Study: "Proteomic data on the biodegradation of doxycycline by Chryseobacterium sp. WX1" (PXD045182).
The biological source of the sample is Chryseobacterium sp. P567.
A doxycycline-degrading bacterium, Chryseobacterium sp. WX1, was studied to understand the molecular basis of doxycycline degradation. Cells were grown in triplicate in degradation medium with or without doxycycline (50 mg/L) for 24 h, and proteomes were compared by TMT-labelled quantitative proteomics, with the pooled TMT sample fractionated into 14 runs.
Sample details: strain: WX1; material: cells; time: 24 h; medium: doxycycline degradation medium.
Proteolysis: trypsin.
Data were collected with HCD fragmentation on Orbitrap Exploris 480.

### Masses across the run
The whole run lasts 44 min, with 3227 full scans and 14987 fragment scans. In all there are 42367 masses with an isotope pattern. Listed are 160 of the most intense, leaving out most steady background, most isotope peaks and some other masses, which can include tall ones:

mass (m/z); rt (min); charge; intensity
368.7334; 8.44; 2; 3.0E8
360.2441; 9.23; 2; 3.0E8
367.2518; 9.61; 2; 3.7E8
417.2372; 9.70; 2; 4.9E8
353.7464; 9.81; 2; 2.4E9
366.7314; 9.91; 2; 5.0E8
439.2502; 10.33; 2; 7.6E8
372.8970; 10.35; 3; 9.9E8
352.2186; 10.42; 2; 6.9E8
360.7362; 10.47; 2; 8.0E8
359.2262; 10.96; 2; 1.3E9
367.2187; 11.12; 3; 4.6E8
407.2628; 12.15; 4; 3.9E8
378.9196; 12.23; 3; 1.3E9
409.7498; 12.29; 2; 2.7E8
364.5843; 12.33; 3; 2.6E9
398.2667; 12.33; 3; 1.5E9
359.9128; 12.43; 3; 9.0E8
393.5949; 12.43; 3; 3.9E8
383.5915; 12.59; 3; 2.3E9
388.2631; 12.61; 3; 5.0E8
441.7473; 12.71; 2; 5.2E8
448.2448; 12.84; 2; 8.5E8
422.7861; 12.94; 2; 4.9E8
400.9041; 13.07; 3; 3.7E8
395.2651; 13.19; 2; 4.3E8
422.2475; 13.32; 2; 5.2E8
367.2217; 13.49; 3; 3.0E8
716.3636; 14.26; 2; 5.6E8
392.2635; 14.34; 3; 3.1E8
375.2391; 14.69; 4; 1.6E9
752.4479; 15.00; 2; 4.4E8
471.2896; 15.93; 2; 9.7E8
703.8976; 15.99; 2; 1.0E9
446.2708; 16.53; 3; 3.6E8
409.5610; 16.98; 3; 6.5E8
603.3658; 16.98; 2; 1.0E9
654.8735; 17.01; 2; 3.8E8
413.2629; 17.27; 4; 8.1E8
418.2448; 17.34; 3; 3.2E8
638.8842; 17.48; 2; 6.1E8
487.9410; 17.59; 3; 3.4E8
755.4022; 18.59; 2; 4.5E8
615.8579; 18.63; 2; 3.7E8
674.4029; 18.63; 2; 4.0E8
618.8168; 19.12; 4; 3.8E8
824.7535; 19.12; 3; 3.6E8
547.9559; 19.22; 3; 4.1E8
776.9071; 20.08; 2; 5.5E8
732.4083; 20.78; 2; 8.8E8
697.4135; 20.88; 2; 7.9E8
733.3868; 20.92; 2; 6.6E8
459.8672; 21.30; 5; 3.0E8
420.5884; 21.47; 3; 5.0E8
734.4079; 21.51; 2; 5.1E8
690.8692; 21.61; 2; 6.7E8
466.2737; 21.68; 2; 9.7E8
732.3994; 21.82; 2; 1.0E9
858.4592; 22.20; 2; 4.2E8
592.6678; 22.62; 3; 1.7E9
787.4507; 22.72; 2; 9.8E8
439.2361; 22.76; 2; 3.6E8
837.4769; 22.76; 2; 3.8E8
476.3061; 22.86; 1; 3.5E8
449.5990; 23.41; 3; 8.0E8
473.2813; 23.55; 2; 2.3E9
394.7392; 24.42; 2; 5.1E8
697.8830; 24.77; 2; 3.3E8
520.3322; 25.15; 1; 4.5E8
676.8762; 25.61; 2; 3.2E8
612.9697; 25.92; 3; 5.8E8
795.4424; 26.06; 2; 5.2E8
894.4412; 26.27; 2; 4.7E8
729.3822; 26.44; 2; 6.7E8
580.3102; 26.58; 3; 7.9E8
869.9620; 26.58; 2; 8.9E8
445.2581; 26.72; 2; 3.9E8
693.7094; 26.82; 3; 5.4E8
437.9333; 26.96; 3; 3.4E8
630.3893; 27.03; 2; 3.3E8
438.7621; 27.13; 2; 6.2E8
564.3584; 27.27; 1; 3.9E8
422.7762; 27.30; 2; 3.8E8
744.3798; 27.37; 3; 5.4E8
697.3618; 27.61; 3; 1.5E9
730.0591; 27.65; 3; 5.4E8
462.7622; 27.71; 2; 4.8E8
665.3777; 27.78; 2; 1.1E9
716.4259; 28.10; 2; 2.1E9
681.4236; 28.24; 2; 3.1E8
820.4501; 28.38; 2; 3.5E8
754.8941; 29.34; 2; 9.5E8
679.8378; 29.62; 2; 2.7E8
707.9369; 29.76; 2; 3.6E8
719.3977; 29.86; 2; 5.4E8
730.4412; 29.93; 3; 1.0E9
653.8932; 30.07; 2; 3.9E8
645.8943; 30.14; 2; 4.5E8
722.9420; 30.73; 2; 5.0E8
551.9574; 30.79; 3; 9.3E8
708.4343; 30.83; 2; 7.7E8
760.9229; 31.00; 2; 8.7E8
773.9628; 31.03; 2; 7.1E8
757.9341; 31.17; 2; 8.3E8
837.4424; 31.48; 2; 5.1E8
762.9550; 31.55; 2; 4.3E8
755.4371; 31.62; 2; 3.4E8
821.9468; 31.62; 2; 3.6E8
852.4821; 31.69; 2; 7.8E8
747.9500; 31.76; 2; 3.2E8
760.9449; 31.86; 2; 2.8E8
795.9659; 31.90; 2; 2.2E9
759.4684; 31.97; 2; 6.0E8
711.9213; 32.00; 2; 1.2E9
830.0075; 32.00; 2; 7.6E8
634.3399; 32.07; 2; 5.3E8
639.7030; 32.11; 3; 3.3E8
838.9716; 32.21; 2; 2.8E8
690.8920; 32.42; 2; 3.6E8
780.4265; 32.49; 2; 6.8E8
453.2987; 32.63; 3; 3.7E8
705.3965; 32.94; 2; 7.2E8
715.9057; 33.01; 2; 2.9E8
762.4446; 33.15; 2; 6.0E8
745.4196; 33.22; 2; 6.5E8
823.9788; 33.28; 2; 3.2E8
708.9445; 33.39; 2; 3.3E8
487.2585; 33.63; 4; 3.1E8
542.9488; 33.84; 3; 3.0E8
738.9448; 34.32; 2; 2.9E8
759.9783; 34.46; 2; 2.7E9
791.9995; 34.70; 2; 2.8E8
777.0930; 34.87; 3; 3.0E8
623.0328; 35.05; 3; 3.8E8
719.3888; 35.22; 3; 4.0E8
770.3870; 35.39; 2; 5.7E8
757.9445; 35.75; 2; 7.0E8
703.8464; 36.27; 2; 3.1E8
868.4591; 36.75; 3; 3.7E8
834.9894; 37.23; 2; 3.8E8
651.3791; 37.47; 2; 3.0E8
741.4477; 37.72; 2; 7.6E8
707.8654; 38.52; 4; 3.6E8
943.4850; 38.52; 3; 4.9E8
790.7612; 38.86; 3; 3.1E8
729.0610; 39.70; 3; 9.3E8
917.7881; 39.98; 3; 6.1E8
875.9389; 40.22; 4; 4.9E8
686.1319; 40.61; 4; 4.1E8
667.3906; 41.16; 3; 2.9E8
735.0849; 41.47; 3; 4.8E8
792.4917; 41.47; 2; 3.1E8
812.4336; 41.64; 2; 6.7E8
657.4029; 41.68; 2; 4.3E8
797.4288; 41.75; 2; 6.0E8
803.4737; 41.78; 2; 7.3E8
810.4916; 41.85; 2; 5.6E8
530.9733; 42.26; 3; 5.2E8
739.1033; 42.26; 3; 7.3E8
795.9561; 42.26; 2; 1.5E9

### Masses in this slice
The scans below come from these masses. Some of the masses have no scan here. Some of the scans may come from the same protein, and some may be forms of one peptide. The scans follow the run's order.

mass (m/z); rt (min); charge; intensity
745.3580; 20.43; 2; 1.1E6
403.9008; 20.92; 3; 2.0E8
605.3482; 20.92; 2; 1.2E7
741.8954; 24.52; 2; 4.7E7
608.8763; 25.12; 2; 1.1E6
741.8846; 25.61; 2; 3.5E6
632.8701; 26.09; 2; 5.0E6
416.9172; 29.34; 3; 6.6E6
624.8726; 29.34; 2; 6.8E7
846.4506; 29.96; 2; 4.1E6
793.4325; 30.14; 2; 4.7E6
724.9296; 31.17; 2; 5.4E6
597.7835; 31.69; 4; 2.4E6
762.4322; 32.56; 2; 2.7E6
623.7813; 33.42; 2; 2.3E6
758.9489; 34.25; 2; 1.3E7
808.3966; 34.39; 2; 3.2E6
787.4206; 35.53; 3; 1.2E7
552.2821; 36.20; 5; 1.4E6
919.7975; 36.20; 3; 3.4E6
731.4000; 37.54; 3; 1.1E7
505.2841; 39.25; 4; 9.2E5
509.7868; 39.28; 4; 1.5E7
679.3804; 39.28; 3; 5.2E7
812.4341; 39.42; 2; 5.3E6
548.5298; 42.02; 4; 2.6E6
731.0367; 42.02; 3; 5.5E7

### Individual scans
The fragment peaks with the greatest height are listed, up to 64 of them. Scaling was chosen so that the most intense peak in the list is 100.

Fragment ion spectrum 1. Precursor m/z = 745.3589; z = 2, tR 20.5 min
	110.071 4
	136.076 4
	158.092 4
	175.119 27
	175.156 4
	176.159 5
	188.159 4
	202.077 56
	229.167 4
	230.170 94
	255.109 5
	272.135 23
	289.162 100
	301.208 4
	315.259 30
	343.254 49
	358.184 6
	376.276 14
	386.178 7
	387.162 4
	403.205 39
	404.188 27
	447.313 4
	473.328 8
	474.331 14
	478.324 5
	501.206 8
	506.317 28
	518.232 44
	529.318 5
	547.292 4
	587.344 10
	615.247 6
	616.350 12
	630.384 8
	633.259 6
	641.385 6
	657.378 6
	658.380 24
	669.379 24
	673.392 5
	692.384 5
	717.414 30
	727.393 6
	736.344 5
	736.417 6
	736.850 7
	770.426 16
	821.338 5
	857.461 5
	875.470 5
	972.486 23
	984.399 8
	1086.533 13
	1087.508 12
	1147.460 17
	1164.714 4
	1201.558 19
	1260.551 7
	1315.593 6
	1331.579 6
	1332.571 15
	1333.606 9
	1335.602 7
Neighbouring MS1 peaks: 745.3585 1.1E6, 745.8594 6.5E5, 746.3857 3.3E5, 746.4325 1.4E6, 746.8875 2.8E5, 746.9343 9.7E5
Top candidate: [TMT6plex]-IYYTSN[Deamidated]NN[Deamidated]NR (0.65); [TMT6plex]-IYYTSN[Deamidated]N[Deamidated]NNR (0.30)
From: DUF4290 domain-containing protein (EU348_05755, A0A411DK45, Chryseobacterium indologenes)
Matched peaks, assuming the first:
289.16	y2
230.17	intact tag
343.25	b1
518.23	y4
315.26	a1
506.32	b2
404.19	y3
175.12	y1
669.38	b3
272.14	y2-NH3
972.49	b6
1201.56	b8
1147.46	y9
770.43	b4
1086.53	b7
984.40	y8
501.21	y4-NH3
736.85	prec-NH3(2+)
386.18	y3-H2O
641.39	a3
633.26	y5
1315.59	b9
857.46	b5
821.34	y7
478.32	a2
136.08	Y immonium
158.09	y1-NH3
387.16	y3-NH3

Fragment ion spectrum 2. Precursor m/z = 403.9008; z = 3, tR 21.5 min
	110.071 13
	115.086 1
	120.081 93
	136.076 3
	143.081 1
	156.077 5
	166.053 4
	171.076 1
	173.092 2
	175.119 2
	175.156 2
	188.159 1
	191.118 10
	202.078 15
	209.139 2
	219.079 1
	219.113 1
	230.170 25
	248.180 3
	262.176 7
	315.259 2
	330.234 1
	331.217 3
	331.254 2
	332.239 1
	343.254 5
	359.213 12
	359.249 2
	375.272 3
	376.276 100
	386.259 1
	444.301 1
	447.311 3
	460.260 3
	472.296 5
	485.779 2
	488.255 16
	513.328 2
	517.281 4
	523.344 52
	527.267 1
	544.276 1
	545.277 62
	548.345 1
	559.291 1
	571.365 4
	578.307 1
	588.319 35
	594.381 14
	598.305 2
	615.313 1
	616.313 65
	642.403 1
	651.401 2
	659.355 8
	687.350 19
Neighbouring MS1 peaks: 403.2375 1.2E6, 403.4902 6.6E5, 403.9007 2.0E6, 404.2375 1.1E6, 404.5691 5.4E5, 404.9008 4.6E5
Top candidate: [TMT6plex]-EEGAAFK[TMT6plex] (0.90)
From: Small ribosomal subunit protein uS7 (rpsG, A0A1Z3W7D7, Chryseobacterium indologenes)
Matched peaks:
376.28	y1
120.08	F immonium
616.31	b4
545.28	b3
523.34	y2
588.32	a4
230.17	intact tag
687.35	b5
488.26	b2
594.38	y3
359.21	b1
191.12	internal AF-CO
659.36	a5
262.18	y2(2+)
517.28	a3
331.22	a1
460.26	a2
359.25	y1-NH3
598.31	b4-H2O
143.08	internal AA
219.11	internal AF
527.27	b3-H2O
115.09	internal AA-CO

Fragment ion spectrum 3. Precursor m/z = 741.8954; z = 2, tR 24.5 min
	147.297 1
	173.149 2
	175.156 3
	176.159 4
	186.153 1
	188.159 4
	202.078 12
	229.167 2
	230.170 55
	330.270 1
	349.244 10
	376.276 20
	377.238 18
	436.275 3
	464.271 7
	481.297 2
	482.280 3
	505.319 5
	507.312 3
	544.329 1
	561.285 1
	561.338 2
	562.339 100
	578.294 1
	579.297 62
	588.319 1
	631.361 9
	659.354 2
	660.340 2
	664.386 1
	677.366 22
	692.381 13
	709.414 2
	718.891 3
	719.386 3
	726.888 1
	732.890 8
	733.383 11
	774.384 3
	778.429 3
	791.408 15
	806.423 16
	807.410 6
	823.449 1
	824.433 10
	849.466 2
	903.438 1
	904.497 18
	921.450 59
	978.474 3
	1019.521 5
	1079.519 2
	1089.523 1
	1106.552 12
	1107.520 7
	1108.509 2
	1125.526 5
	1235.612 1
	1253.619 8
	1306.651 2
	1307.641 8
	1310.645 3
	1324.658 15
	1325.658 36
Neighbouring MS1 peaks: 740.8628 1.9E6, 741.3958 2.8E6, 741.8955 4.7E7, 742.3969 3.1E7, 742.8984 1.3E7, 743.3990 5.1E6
Top candidate: [TMT6plex]-FSDINN[Deamidated]GEK[TMT6plex] (0.99)
From: CCDC81-like prokaryotic HU domain-containing protein (EG352_13590, A0AAD0YWT6, Chryseobacterium indologenes)
Matched peaks:
562.34	y3
579.30	b3
921.45	b6
230.17	intact tag
677.37	y4
376.28	y1
377.24	b1
904.50	y6
806.42	b5
791.41	y5
692.38	b4
1106.55	y8
733.38	prec-NH3(2+)
349.24	a1
732.89	prec-H2O(2+)
464.27	b2
1107.52	b8
1019.52	y7
505.32	y2
778.43	a5
774.38	y5-NH3
978.47	b7
436.28	a2
1079.52	a8
660.34	y4-NH3
659.35	y4-H2O
664.39	a4
903.44	b6-H2O
544.33	y3-H2O
561.29	b3-H2O

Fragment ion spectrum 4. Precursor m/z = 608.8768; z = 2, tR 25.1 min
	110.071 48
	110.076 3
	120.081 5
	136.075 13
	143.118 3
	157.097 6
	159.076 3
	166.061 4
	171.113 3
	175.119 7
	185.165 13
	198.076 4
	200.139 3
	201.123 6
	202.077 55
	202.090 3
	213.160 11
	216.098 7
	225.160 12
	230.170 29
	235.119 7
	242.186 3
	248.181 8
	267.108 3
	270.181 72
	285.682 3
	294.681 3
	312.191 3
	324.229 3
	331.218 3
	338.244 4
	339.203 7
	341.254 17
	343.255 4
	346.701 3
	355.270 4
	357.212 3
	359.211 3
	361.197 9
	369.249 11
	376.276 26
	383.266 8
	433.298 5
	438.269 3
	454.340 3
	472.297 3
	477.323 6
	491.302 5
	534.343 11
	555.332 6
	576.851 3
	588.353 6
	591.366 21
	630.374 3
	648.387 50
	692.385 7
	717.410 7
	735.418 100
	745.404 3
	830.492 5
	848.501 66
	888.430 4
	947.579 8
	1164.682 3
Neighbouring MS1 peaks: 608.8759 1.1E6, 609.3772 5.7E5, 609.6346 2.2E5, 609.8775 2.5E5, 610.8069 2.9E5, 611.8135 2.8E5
Top candidate: VGLVLSGGGTK[TMT6plex] (0.99)
From: Patatin (EU348_09980, A0A411DMB3, Chryseobacterium indologenes)
Matched peaks:
735.42	y6
270.18	b3
848.50	y7
648.39	y5
230.17	intact tag
376.28	y1
591.37	y4
341.25	a4
185.17	internal LV-CO
213.16	internal LV
534.34	y3
369.25	b4
383.27	internal GLVL
947.58	y8
216.10	internal GGT
717.41	y6-H2O
157.10	b2
477.32	y2
201.12	internal LS
830.49	y7-H2O
357.21	internal VLSG
171.11	internal GL
359.21	y6-H2O(2+)
143.12	internal GL-CO
242.19	a3
159.08	internal GT
630.37	y5-H2O

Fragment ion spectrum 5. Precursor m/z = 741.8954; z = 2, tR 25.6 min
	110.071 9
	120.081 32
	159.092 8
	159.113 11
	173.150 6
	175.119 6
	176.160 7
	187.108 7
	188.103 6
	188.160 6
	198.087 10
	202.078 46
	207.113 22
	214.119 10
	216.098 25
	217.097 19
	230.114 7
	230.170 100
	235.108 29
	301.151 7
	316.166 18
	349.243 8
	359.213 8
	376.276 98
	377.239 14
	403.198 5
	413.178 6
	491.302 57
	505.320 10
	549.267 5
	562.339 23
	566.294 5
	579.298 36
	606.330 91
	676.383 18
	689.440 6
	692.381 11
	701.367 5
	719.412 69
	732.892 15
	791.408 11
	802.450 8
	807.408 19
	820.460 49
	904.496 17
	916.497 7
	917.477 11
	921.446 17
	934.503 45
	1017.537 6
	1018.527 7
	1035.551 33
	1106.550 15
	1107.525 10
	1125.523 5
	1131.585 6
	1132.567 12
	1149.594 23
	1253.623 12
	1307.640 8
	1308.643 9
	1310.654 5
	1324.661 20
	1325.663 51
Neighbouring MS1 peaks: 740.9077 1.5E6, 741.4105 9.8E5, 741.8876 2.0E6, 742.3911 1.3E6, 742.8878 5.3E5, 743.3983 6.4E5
The same precursor as scan 3. A modification may sit on another residue here, which would move the fragments between the two sites. Shared peaks include scan 3's b6, b8, y1, y2, y3, y5, y6 and y8.
Top candidate: [TMT6plex]-FSDIN[Deamidated]NGEK[TMT6plex] (0.99)
From: CCDC81-like prokaryotic HU domain-containing protein (EG352_13590, A0AAD0YWT6, Chryseobacterium indologenes)
Matched peaks:
230.17	intact tag
376.28	y1
579.30	b3
120.08	F immonium
562.34	y3
807.41	b5
676.38	y4
904.50	y6
921.45	b6
732.89	prec-H2O(2+)
1106.55	y8
377.24	b1
791.41	y5
692.38	b4
505.32	y2
1107.53	b8
349.24	a1

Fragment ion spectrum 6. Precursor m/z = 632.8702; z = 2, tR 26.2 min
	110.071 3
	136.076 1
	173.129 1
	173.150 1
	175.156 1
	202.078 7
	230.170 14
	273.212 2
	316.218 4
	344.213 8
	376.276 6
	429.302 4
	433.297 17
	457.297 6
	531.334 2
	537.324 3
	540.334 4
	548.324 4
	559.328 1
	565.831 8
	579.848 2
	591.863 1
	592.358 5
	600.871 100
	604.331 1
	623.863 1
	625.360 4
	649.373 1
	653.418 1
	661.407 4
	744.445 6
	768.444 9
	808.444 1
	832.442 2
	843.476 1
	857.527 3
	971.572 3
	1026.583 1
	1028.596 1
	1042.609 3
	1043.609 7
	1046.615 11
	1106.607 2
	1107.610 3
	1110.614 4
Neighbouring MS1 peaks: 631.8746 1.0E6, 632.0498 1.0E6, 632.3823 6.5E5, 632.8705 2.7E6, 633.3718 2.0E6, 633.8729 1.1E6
Top candidate: [TMT6plex]-NLM[Oxidation]LDGK[TMT6plex] (0.99)
From: Small ribosomal subunit protein uS7 (rpsG, A0A1Z3W7D7, Chryseobacterium indologenes)
Matched peaks:
600.87	prec-CH4SO(2+)
433.30	y2
230.17	intact tag
768.44	b5-CH4SO
344.21	b1
744.45	y5-CH4SO
376.28	y1
457.30	b2
429.30	a2
316.22	a1
540.33	b3-CH4SO
661.41	y4
548.32	y3
857.53	y6-CH4SO
832.44	b5
604.33	b3
623.86	prec-H2O(2+)
653.42	b4-CH4SO
808.44	y5

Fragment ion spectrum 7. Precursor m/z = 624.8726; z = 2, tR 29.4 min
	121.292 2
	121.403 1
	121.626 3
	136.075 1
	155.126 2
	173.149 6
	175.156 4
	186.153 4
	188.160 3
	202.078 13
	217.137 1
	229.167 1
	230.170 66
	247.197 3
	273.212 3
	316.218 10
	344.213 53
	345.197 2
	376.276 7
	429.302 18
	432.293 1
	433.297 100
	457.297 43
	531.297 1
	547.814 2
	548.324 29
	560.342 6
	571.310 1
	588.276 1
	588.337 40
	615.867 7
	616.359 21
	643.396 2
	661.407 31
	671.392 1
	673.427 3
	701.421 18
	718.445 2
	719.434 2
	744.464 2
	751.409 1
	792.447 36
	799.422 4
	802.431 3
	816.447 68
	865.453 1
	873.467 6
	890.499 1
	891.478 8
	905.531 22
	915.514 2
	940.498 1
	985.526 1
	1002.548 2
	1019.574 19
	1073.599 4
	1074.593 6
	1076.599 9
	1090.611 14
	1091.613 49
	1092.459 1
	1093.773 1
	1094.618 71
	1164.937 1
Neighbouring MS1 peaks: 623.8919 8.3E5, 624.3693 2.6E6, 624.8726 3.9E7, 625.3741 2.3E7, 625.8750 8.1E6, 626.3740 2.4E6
Relative to scan 6, this peptide measures about 16.00 Da lighter. Recurring here: that scan's b1, b2, y1, y2, y3 and y4. Moved by the same mass: scan 6's b3 to 588.34, b5 to 816.45, y5 to 792.45.
Top candidate: [TMT6plex]-NLMLDGK[TMT6plex] (0.99)
From: Small ribosomal subunit protein uS7 (rpsG, A0A1Z3W7D7, Chryseobacterium indologenes)
Matched peaks:
433.30	y2
816.45	b5
230.17	intact tag
344.21	b1
457.30	b2
588.34	b3
792.45	y5
661.41	y4
548.32	y3
905.53	y6
616.36	prec-NH3(2+)
701.42	b4
429.30	a2
316.22	a1
376.28	y1
615.87	prec-H2O(2+)
873.47	b6
560.34	a3
799.42	b5-NH3
673.43	a4
643.40	y4-H2O
571.31	b3-NH3
531.30	y3-NH3

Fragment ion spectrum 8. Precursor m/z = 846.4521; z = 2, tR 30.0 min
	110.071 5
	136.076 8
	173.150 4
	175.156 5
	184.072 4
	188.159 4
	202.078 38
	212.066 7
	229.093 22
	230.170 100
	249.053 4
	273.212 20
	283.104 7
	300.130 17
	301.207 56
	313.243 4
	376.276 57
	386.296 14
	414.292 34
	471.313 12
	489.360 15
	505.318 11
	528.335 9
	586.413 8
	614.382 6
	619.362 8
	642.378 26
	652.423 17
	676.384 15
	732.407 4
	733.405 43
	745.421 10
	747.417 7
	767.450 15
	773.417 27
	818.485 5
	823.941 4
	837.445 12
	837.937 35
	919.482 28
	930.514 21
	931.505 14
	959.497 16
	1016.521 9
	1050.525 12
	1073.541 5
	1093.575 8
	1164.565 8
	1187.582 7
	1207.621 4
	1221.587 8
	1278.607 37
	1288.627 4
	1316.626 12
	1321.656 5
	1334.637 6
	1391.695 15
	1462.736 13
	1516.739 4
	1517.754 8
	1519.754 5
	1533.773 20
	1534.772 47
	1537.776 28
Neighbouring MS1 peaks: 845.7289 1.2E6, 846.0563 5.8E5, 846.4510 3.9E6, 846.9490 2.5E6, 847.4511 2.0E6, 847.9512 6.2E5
Top candidate: [TMT6plex]-AIGGNMWGGNEK[TMT6plex] (0.99)
From: Aldo/keto reductase (EU348_15605, A0A411DQ77, Chryseobacterium indologenes)
Matched peaks:
230.17	intact tag
376.28	y1
301.21	b1
733.41	y5
1278.61	y10
837.94	prec-NH3(2+)
414.29	b2
919.48	y6
773.42	b6
642.38	b5
229.09	internal GGN
273.21	a1
959.50	b7
1391.70	y11
676.38	y4
386.30	a2
931.51	a7
1050.53	y7
471.31	b3
1316.63	b11
837.45	prec-H2O(2+)
505.32	y2
745.42	a6
528.34	b4
1016.52	b8
1164.57	y8
1221.59	y9
619.36	y3
1187.58	b10
614.38	a5
1073.54	b9
1288.63	a11

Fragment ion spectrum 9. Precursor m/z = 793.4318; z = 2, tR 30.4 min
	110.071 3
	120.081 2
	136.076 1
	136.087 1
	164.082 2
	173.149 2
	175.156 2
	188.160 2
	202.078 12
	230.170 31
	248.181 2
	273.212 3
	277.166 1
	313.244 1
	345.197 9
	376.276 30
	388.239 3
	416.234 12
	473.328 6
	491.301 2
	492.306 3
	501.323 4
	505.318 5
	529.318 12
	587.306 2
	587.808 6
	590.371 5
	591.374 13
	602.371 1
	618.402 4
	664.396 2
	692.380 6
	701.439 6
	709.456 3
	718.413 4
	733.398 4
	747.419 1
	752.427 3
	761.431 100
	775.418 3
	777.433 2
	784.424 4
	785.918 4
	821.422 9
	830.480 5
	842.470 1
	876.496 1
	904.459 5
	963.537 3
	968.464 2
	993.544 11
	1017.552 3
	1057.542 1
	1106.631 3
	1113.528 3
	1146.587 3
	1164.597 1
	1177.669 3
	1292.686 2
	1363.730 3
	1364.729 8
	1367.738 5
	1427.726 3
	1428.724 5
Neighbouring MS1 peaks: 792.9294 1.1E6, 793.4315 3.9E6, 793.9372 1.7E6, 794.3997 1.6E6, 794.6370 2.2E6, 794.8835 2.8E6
Top candidate: [TMT6plex]-DAIYEM[Oxidation]IEK[TMT6plex] (0.95)
From: Nicotinamidase (EG352_02880, A0AAD0YTS8, Chryseobacterium indologenes)
Matched peaks:
761.43	prec-CH4SO(2+)
230.17	intact tag
376.28	y1
529.32	b3
416.23	b2
993.54	y6-CH4SO
345.20	b1
821.42	b5
701.44	y4-CH4SO
692.38	b4
505.32	y2
904.46	b6-CH4SO
830.48	y5-CH4SO
501.32	a3
784.42	prec-H2O(2+)
618.40	y3
388.24	a2
1146.59	b8-CH4SO
1106.63	y7-CH4SO
1177.67	y8-CH4SO
1017.55	b7-CH4SO
968.46	b6
136.08	Y immonium
1057.54	y6

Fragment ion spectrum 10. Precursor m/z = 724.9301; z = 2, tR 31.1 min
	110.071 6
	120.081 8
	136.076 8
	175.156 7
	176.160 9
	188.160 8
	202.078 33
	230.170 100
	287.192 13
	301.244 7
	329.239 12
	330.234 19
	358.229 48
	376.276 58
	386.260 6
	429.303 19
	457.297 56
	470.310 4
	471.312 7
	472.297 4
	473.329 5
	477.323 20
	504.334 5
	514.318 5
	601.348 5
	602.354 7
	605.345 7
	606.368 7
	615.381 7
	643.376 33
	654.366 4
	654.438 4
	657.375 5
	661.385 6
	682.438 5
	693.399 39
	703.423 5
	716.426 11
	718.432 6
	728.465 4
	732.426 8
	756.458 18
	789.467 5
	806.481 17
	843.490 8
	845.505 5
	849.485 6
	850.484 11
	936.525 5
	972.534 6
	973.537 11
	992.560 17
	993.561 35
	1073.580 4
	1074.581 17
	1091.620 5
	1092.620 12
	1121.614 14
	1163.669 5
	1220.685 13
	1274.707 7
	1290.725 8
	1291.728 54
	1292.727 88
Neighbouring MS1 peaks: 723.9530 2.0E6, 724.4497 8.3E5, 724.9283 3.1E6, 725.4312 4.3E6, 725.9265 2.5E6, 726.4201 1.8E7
Top candidate: [TMT6plex]-GAVWLSETK[TMT6plex] (0.99)
From: DUF3347 domain-containing protein (EG352_18605, A0AAD0YYH5, Chryseobacterium indologenes)
Matched peaks:
230.17	intact tag
376.28	y1
457.30	b3
358.23	b2
693.40	y4
643.38	b4
477.32	y2
429.30	a3
330.23	a2
756.46	b5
992.56	y6
806.48	y5
287.19	b1
843.49	b6
606.37	y3
615.38	a4
972.53	b7
1091.62	y7
1073.58	b8
728.47	a5

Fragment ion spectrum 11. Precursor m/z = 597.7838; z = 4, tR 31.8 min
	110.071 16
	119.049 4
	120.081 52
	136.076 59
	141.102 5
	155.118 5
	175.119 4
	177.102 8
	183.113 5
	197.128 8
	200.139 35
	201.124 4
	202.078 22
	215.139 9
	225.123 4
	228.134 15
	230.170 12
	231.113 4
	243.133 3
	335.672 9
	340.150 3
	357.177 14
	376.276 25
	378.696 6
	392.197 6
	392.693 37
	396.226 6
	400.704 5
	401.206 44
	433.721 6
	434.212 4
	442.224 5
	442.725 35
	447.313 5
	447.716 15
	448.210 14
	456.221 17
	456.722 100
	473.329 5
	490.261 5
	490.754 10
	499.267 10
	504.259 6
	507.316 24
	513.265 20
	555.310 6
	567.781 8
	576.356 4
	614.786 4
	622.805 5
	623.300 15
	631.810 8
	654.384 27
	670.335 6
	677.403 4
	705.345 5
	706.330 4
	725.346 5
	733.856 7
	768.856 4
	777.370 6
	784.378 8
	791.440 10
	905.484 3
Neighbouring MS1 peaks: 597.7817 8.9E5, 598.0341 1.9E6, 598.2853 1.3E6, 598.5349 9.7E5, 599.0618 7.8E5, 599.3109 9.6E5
Top candidate: NIEIDSYSGFQDNNHFMK[TMT6plex] (0.99)
From: Nicotinamidase (EG352_02880, A0AAD0YTS8, Chryseobacterium indologenes)
Matched peaks:
136.08	Y immonium
120.08	F immonium
200.14	a2
654.38	y3
376.28	y1
507.32	y2
110.07	H immonium
228.13	b2
623.30	y8-NH3(2+)
357.18	b3
230.17	intact tag
791.44	y4
215.14	internal IE-CO
567.78	y7(2+)
631.81	y8(2+)
733.86	y10(2+)
777.37	y11(2+)
396.23	y4(2+)
725.35	y10-NH3(2+)
705.35	y9(2+)
622.81	y8-H2O(2+)
225.12	internal IE-H2O
768.86	y11-NH3(2+)
905.48	y5
243.13	internal IE
340.15	b3-NH3

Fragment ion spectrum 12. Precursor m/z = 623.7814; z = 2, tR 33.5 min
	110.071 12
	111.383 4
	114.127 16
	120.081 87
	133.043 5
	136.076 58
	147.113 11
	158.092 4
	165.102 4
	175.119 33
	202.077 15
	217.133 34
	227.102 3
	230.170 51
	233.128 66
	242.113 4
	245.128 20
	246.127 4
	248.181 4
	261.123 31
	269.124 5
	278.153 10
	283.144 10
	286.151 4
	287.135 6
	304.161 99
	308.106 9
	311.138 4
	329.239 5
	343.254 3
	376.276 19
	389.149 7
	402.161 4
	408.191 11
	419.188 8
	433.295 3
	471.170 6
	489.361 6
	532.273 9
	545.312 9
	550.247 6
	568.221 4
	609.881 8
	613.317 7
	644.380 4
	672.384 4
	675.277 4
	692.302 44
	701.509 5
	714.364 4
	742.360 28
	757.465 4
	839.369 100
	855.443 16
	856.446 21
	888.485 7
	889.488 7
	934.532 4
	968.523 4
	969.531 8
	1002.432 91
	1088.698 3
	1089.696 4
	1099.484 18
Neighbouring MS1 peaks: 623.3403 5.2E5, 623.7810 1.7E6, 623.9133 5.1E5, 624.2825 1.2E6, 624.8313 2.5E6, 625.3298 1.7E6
Top candidate: FPYFC[Carbamidomethyl]IDER (0.99)
From: DUF3857 domain-containing protein (EU348_06140, A0A411DK98, Chryseobacterium indologenes)
Matched peaks:
839.37	y6
304.16	y2
1002.43	y7
120.08	F immonium
233.13	internal PY-CO
136.08	Y immonium
692.30	y5
217.13	a2
175.12	y1
261.12	internal PY
245.13	b2
1099.48	y8
408.19	b3
283.14	internal YF-CO
532.27	y4
308.11	internal FC[Carbamidomethyl]
419.19	y3
389.15	internal C[Carbamidomethyl]ID
287.14	y2-NH3
471.17	internal YFC[Carbamidomethyl]
550.25	y8(2+)
133.04	C(cam) immonium
675.28	y5-NH3
158.09	y1-NH3
402.16	y3-NH3
286.15	y2-H2O
568.22	internal PYFC[Carbamidomethyl]
311.14	internal YF

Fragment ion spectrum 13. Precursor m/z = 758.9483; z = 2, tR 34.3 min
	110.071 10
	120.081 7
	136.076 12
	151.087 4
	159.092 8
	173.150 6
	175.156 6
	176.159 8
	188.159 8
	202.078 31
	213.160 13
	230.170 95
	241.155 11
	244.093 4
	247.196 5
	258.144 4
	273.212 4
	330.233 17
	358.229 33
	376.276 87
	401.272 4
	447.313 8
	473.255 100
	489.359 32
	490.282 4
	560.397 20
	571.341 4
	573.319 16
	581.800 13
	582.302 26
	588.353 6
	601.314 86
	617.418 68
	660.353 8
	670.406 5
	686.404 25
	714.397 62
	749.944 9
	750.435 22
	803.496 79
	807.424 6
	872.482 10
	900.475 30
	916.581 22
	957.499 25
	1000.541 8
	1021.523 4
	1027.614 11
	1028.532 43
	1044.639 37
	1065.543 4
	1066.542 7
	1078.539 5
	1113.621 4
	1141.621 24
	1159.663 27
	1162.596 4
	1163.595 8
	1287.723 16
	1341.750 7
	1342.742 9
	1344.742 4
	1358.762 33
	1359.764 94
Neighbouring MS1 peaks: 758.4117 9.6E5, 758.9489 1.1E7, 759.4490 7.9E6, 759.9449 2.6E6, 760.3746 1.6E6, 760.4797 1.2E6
Top candidate: [TMT6plex]-QDQIWGAIK[TMT6plex] (0.99)
From: OmpH family outer membrane protein (EU348_12735, A0A411DNP3, Chryseobacterium indologenes)
Matched peaks:
473.26	b2
230.17	intact tag
376.28	y1
601.31	b3
803.50	y5
617.42	y4
714.40	b4
1028.53	b7
1044.64	y7
358.23	b1
489.36	y2
900.48	b5
1159.66	y8
686.40	a4
957.50	b6
1141.62	b8
750.44	prec-NH3(2+)
916.58	y6
560.40	y3
330.23	a1
573.32	a3
1027.61	y7-NH3
872.48	a5
749.94	prec-H2O(2+)
1000.54	a7
159.09	W immonium
244.09	internal DQ
1113.62	a8

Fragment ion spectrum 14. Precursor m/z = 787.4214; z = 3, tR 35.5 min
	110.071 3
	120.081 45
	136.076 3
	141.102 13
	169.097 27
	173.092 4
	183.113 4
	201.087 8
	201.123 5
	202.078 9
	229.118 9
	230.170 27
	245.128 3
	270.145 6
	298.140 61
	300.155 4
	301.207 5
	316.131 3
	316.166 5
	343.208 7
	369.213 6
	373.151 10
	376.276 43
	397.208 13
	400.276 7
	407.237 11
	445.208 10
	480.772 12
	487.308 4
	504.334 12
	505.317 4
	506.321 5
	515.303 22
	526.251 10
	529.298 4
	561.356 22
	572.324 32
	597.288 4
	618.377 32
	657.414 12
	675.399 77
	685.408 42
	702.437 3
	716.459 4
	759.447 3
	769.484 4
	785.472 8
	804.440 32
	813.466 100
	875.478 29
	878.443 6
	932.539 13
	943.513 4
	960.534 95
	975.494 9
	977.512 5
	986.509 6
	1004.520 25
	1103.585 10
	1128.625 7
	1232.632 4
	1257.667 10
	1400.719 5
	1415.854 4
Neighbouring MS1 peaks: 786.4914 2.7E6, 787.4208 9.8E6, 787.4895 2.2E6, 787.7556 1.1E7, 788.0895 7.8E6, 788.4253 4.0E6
Top candidate: [TMT6plex]-AVDGIQFPAEVEAEGGGQK[TMT6plex] (0.99)
From: DUF4292 domain-containing protein (EU348_05575, A0A411DJZ7, Chryseobacterium indologenes)
Matched peaks:
813.47	b6
960.53	b7
675.40	y5
298.14	internal PAE
120.08	F immonium
376.28	y1
685.41	b5
804.44	y6
618.38	y4
572.32	b4
875.48	y7
169.10	internal PA
230.17	intact tag
1004.52	y8
515.30	b3
561.36	y3
932.54	a7
141.10	internal PA-CO
397.21	internal PAEV
504.33	y2
657.41	a5
1257.67	b10
445.21	internal FPAE
526.25	internal PAEVE
1103.59	y9
229.12	internal EV
201.09	internal AE
785.47	a6
400.28	b2
1128.63	b9
986.51	y8-H2O
301.21	b1
1400.72	y12
316.17	internal FPA
201.12	internal EV-CO
300.16	internal AEV
173.09	internal AE-CO
597.29	internal PAEVEA
487.31	a3
943.51	b7-NH3
1232.63	y10
245.13	internal FP

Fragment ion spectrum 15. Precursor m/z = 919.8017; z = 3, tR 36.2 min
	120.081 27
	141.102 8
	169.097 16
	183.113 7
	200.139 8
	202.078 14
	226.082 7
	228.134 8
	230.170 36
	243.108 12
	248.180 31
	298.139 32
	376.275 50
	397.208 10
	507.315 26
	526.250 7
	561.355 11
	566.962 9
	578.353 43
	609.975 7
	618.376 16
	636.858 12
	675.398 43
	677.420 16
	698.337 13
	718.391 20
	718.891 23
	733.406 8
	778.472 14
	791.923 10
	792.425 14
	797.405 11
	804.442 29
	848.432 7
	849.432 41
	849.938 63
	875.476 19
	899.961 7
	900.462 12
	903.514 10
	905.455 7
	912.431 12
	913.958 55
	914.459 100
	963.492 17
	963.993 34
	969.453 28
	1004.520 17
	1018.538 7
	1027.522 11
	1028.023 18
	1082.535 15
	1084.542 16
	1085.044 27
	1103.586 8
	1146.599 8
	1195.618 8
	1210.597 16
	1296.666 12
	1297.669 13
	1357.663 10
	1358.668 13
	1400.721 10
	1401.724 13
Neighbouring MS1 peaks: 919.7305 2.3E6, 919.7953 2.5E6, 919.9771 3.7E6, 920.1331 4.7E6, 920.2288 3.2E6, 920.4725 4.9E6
Relative to scan 14, this peptide measures about 397.14 Da heavier. Recurring here: that scan's y3, y4, y5, y6, y7, y8, y9 and y12. Moved by the same mass: that scan's b1 to 698.34 (b4 here), b2 to 797.41 (b5 here), b3 to 912.43 (b6 here), b4 to 969.45 (b7 here), b5 to 1082.54 (b8 here).
Top candidate: [TMT6plex]-SYM[Oxidation]AVDGIQFPAEVEAEGGGQK[TMT6plex] (0.99)
From: DUF4292 domain-containing protein (EU348_05575, A0A411DJZ7, Chryseobacterium indologenes)
Matched peaks:
376.28	y1
675.40	y5
230.17	intact tag
298.14	internal PAE
804.44	y6
969.45	b7
120.08	F immonium
875.48	y7
1004.52	y8
618.38	y4
1210.60	b9
1082.54	b8
698.34	b4
1358.67	b10 isotope
1401.72	y12 isotope
243.11	internal GGQ
912.43	b6
797.41	b5
561.36	y3
397.21	internal PAEV
1357.66	b10
1400.72	y12
1103.59	y9
1146.60	b9-CH4SO
733.41	b5-CH4SO
905.46	b7-CH4SO
1018.54	b8-CH4SO
526.25	internal PAEVE
848.43	b6-CH4SO

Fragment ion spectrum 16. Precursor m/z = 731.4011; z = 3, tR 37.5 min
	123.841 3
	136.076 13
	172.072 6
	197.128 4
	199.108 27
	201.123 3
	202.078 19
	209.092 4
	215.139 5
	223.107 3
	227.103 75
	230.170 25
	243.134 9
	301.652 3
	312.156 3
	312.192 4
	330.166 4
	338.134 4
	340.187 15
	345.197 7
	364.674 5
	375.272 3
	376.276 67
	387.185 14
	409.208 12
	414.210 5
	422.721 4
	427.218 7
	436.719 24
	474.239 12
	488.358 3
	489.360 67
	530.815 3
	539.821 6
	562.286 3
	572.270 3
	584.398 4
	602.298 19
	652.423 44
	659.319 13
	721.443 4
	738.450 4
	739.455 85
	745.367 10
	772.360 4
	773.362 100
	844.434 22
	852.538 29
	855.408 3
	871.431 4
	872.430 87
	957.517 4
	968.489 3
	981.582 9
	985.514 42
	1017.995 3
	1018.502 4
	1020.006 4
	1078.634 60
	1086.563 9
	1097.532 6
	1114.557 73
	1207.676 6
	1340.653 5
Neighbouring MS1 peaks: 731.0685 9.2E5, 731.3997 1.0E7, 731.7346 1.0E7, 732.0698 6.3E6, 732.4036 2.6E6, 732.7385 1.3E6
Top candidate: [TMT6plex]-DEQGNVLEPEISYLK[TMT6plex] (0.99)
From: DUF3857 domain-containing protein (EU348_06140, A0A411DK98, Chryseobacterium indologenes)
Matched peaks:
773.36	b5
872.43	b6
739.46	y4
227.10	internal EP
1114.56	b8
489.36	y2
376.28	y1
1078.63	y7
652.42	y3
985.51	b7
852.54	y5
199.11	internal EP-CO
230.17	intact tag
844.43	a6
602.30	b3
340.19	internal LEP
659.32	b4
136.08	Y immonium
474.24	b2
745.37	a5
981.58	y6
1086.56	a8
243.13	internal LE
427.22	internal PEIS
345.20	b1
539.82	y7(2+)
1207.68	y8
172.07	internal GN
1097.53	b8-NH3
1340.65	b10
215.14	internal LE-CO
721.44	y4-H2O
957.52	a7
330.17	internal EIS
209.09	internal EP-H2O
530.82	y7-H2O(2+)
855.41	b6-NH3
968.49	b7-NH3
312.16	internal EIS-H2O
201.12	internal IS

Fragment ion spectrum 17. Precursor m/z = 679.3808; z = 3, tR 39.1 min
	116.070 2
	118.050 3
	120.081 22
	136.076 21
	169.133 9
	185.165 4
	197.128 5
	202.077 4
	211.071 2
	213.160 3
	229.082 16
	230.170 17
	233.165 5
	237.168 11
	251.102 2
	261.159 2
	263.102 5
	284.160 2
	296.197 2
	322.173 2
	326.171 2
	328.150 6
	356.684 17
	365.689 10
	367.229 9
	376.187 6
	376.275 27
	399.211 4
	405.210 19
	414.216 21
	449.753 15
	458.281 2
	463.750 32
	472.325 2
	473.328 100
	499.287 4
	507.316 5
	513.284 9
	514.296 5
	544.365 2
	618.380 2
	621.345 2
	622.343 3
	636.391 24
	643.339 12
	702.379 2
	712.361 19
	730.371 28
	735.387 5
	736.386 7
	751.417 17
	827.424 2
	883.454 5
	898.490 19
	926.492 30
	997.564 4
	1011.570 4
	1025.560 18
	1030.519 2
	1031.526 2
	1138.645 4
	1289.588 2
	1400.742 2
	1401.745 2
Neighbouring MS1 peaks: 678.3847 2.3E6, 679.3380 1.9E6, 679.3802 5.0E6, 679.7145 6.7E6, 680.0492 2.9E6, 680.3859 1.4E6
Top candidate: [TMT6plex]-HFESPVVLFDYPK[TMT6plex] (0.99)
From: Asparagine--tRNA ligase (asnS, A0A411DJV4, Chryseobacterium indologenes)
Matched peaks:
473.33	y2
463.75	b6(2+)
926.49	b6
730.37	b4
376.28	y1
636.39	y3
120.08	F immonium
414.22	b5(2+)
136.08	Y immonium
898.49	y5
405.21	b5-H2O(2+)
712.36	b4-H2O
1025.56	b7
230.17	intact tag
751.42	y4
356.68	b4-H2O(2+)
643.34	b3
237.17	y2(2+)
365.69	b4(2+)
169.13	internal PV-CO
513.28	b7(2+)
367.23	b1
376.19	internal LFD
514.30	b2
197.13	internal PV
263.10	internal FD
233.17	internal LF-CO
185.17	internal VL-CO
997.56	a7
1011.57	y6
1138.65	b8
213.16	internal VL
296.20	internal PVV
261.16	internal LF
702.38	a4
827.42	b5
322.17	b3(2+)
618.38	y3-H2O
1401.75	b10 isotope
1400.74	b10
284.16	internal SPV

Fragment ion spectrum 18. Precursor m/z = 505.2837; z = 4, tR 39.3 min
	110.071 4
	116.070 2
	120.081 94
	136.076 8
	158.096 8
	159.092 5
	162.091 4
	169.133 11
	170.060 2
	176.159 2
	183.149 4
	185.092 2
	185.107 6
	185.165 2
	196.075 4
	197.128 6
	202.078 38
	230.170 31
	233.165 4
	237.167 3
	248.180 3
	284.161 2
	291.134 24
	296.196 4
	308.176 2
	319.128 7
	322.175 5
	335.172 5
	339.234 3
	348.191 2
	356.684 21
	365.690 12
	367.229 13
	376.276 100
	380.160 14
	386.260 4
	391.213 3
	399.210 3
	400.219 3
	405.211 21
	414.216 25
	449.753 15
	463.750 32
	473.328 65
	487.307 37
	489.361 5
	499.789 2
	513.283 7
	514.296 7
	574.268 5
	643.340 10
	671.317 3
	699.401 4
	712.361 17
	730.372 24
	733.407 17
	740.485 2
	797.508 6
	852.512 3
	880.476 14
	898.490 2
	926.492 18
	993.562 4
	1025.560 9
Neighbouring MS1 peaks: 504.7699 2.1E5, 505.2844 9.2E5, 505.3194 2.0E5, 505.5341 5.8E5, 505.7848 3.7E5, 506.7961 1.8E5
Top candidate: unassigned

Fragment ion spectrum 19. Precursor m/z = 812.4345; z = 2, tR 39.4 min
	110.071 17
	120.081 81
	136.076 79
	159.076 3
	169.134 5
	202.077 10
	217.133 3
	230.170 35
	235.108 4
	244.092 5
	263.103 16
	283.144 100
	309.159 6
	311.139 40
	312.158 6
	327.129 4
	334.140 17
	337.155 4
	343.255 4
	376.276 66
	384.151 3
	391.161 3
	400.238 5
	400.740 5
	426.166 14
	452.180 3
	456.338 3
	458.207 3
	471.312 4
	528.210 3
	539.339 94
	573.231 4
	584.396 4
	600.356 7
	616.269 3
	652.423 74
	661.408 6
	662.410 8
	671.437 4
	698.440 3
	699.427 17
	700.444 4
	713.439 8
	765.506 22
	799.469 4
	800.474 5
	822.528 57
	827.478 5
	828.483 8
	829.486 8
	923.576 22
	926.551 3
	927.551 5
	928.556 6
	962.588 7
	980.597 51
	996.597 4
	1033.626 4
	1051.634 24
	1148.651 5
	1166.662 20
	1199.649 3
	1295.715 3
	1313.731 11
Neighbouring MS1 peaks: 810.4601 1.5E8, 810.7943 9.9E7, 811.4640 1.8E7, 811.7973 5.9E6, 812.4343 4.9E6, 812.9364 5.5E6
Top candidate: FYFDAGTGLLYK[TMT6plex] (0.99)
From: DUF4292 domain-containing protein (EU348_05575, A0A411DJZ7, Chryseobacterium indologenes)
Matched peaks:
283.14	a2
539.34	y2
120.08	F immonium
136.08	Y immonium
652.42	y3
376.28	y1
822.53	y5
980.60	y7
311.14	b2
230.17	intact tag
1051.63	y8
765.51	y4
923.58	y6
1166.66	y9
334.14	internal FDA
263.10	internal FD
426.17	internal YFD
1313.73	y10
962.59	y7-H2O
244.09	internal DAG
1148.65	y9-H2O
573.23	b4
1033.63	y8-H2O
235.11	internal FD-CO
391.16	internal FDAG
458.21	b3
159.08	internal GT
1295.72	y10-H2O

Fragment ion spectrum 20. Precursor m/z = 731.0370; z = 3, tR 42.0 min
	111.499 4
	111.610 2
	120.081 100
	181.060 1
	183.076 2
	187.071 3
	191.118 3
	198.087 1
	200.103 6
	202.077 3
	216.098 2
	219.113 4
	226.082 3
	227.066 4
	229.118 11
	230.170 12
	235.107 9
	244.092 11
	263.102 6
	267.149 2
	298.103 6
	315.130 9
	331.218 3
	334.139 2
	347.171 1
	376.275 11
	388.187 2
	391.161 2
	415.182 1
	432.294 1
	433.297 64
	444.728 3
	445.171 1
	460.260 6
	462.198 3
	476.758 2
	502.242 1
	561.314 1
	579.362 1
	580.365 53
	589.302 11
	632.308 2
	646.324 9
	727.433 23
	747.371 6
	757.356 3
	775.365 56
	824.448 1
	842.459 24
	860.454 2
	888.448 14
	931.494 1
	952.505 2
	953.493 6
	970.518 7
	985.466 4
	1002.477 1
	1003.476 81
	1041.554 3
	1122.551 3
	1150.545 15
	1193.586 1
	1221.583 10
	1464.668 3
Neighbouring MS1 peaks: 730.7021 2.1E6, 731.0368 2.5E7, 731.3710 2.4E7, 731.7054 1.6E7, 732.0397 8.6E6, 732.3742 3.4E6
Top candidate: [TMT6plex]-TEEGEIDFAQDFFGK[TMT6plex] (0.99)
From: Asparagine--tRNA ligase (asnS, A0A411DJV4, Chryseobacterium indologenes)
Matched peaks:
120.08	F immonium
1003.48	b7
433.30	y2
775.37	b5
580.37	y3
842.46	y5
727.43	y4
1150.55	b8
888.45	b6
230.17	intact tag
229.12	internal ID
376.28	y1
244.09	internal QD
589.30	b3
1221.58	b9
235.11	internal DF-CO
315.13	internal AQD
646.32	b4
970.52	y6
747.37	a5
200.10	internal AQ
263.10	internal DF
953.49	y6-NH3
460.26	b2
985.47	b7-H2O
219.11	internal FA
757.36	b5-H2O
1464.67	b11
1122.55	a8
191.12	internal FA-CO
1041.55	y7
187.07	internal EG
331.22	b1
462.20	internal DFAQ
476.76	y6-H2O(2+)
860.45	a6
391.16	internal QDF
334.14	internal DFA
216.10	internal QD-CO
952.51	y6-H2O
824.45	y5-H2O
1193.59	a9
347.17	internal FAQ
415.18	internal GEID

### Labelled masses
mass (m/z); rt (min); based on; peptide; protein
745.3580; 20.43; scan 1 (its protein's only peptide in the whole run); [TMT6plex]-IYYTSN[Deamidated]NN[Deamidated]NR (site uncertain); DUF4290 domain-containing protein (A0A411DK45) (rests on one peptide)
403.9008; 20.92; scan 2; [TMT6plex]-EEGAAFK[TMT6plex]; rpsG
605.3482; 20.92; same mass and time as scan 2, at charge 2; [TMT6plex]-EEGAAFK[TMT6plex]; rpsG
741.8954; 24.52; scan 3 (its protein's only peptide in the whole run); [TMT6plex]-FSDINN[Deamidated]GEK[TMT6plex]; CCDC81-like prokaryotic HU domain-containing protein (A0AAD0YWT6) (rests on one peptide)
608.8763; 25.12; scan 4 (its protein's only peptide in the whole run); VGLVLSGGGTK[TMT6plex]; Patatin (A0A411DMB3) (rests on one peptide)
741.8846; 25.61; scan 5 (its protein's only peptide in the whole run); [TMT6plex]-FSDIN[Deamidated]NGEK[TMT6plex]; CCDC81-like prokaryotic HU domain-containing protein (A0AAD0YWT6) (rests on one peptide)
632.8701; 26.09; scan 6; [TMT6plex]-NLM[Oxidation]LDGK[TMT6plex]; rpsG
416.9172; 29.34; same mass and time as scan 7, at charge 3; [TMT6plex]-NLMLDGK[TMT6plex]; rpsG
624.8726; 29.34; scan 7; [TMT6plex]-NLMLDGK[TMT6plex]; rpsG
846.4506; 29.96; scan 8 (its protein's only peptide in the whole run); [TMT6plex]-AIGGNMWGGNEK[TMT6plex]; Aldo/keto reductase (A0A411DQ77) (rests on one peptide)
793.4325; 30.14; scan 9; [TMT6plex]-DAIYEM[Oxidation]IEK[TMT6plex]; Nicotinamidase (A0AAD0YTS8)
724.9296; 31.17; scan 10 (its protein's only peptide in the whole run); [TMT6plex]-GAVWLSETK[TMT6plex]; DUF3347 domain-containing protein (A0AAD0YYH5) (rests on one peptide)
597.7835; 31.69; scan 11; NIEIDSYSGFQDNNHFMK[TMT6plex]; Nicotinamidase (A0AAD0YTS8)
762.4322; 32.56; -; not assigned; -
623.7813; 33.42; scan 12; FPYFC[Carbamidomethyl]IDER; DUF3857 domain-containing protein (A0A411DK98)
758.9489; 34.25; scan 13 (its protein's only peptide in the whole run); [TMT6plex]-QDQIWGAIK[TMT6plex]; OmpH family outer membrane protein (A0A411DNP3) (rests on one peptide)
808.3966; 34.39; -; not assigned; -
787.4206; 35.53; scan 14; [TMT6plex]-AVDGIQFPAEVEAEGGGQK[TMT6plex]; DUF4292 domain-containing protein (A0A411DJZ7)
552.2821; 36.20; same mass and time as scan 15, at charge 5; [TMT6plex]-SYM[Oxidation]AVDGIQFPAEVEAEGGGQK[TMT6plex]; DUF4292 domain-containing protein (A0A411DJZ7)
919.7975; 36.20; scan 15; [TMT6plex]-SYM[Oxidation]AVDGIQFPAEVEAEGGGQK[TMT6plex]; DUF4292 domain-containing protein (A0A411DJZ7)
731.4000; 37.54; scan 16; [TMT6plex]-DEQGNVLEPEISYLK[TMT6plex]; DUF3857 domain-containing protein (A0A411DK98)
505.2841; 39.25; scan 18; not assigned; -
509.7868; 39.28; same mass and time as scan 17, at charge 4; [TMT6plex]-HFESPVVLFDYPK[TMT6plex]; asnS
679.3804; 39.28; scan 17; [TMT6plex]-HFESPVVLFDYPK[TMT6plex]; asnS
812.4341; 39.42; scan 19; FYFDAGTGLLYK[TMT6plex]; DUF4292 domain-containing protein (A0A411DJZ7)
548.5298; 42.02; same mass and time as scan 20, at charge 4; [TMT6plex]-TEEGEIDFAQDFFGK[TMT6plex]; asnS
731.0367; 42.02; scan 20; [TMT6plex]-TEEGEIDFAQDFFGK[TMT6plex]; asnS

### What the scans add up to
- Scans 2, 6 and 7: 2 peptides of Small ribosomal subunit protein uS7 (rpsG, A0A1Z3W7D7, Chryseobacterium indologenes). These scans cover residues 28-34 and 132-138 of its 158 residues.
- Scans 9 and 11: 2 peptides of Nicotinamidase (EG352_02880, A0AAD0YTS8, Chryseobacterium indologenes). These scans cover residues 111-128 and 187-195 of its 201 residues.
- Scans 12 and 16: 2 peptides of DUF3857 domain-containing protein (EU348_06140, A0A411DK98, Chryseobacterium indologenes). These scans cover residues 207-221 and 431-439 of its 673 residues.
- Scans 14, 15 and 19: 3 peptides of DUF4292 domain-containing protein (EU348_05575, A0A411DJZ7, Chryseobacterium indologenes). These scans cover residues 164-175 and 187-208 of its 228 residues.
- Scans 17 and 20: 2 peptides of Asparagine--tRNA ligase (asnS, A0A411DJV4, Chryseobacterium indologenes). These scans cover residues 188-202 and 365-377 of its 482 residues.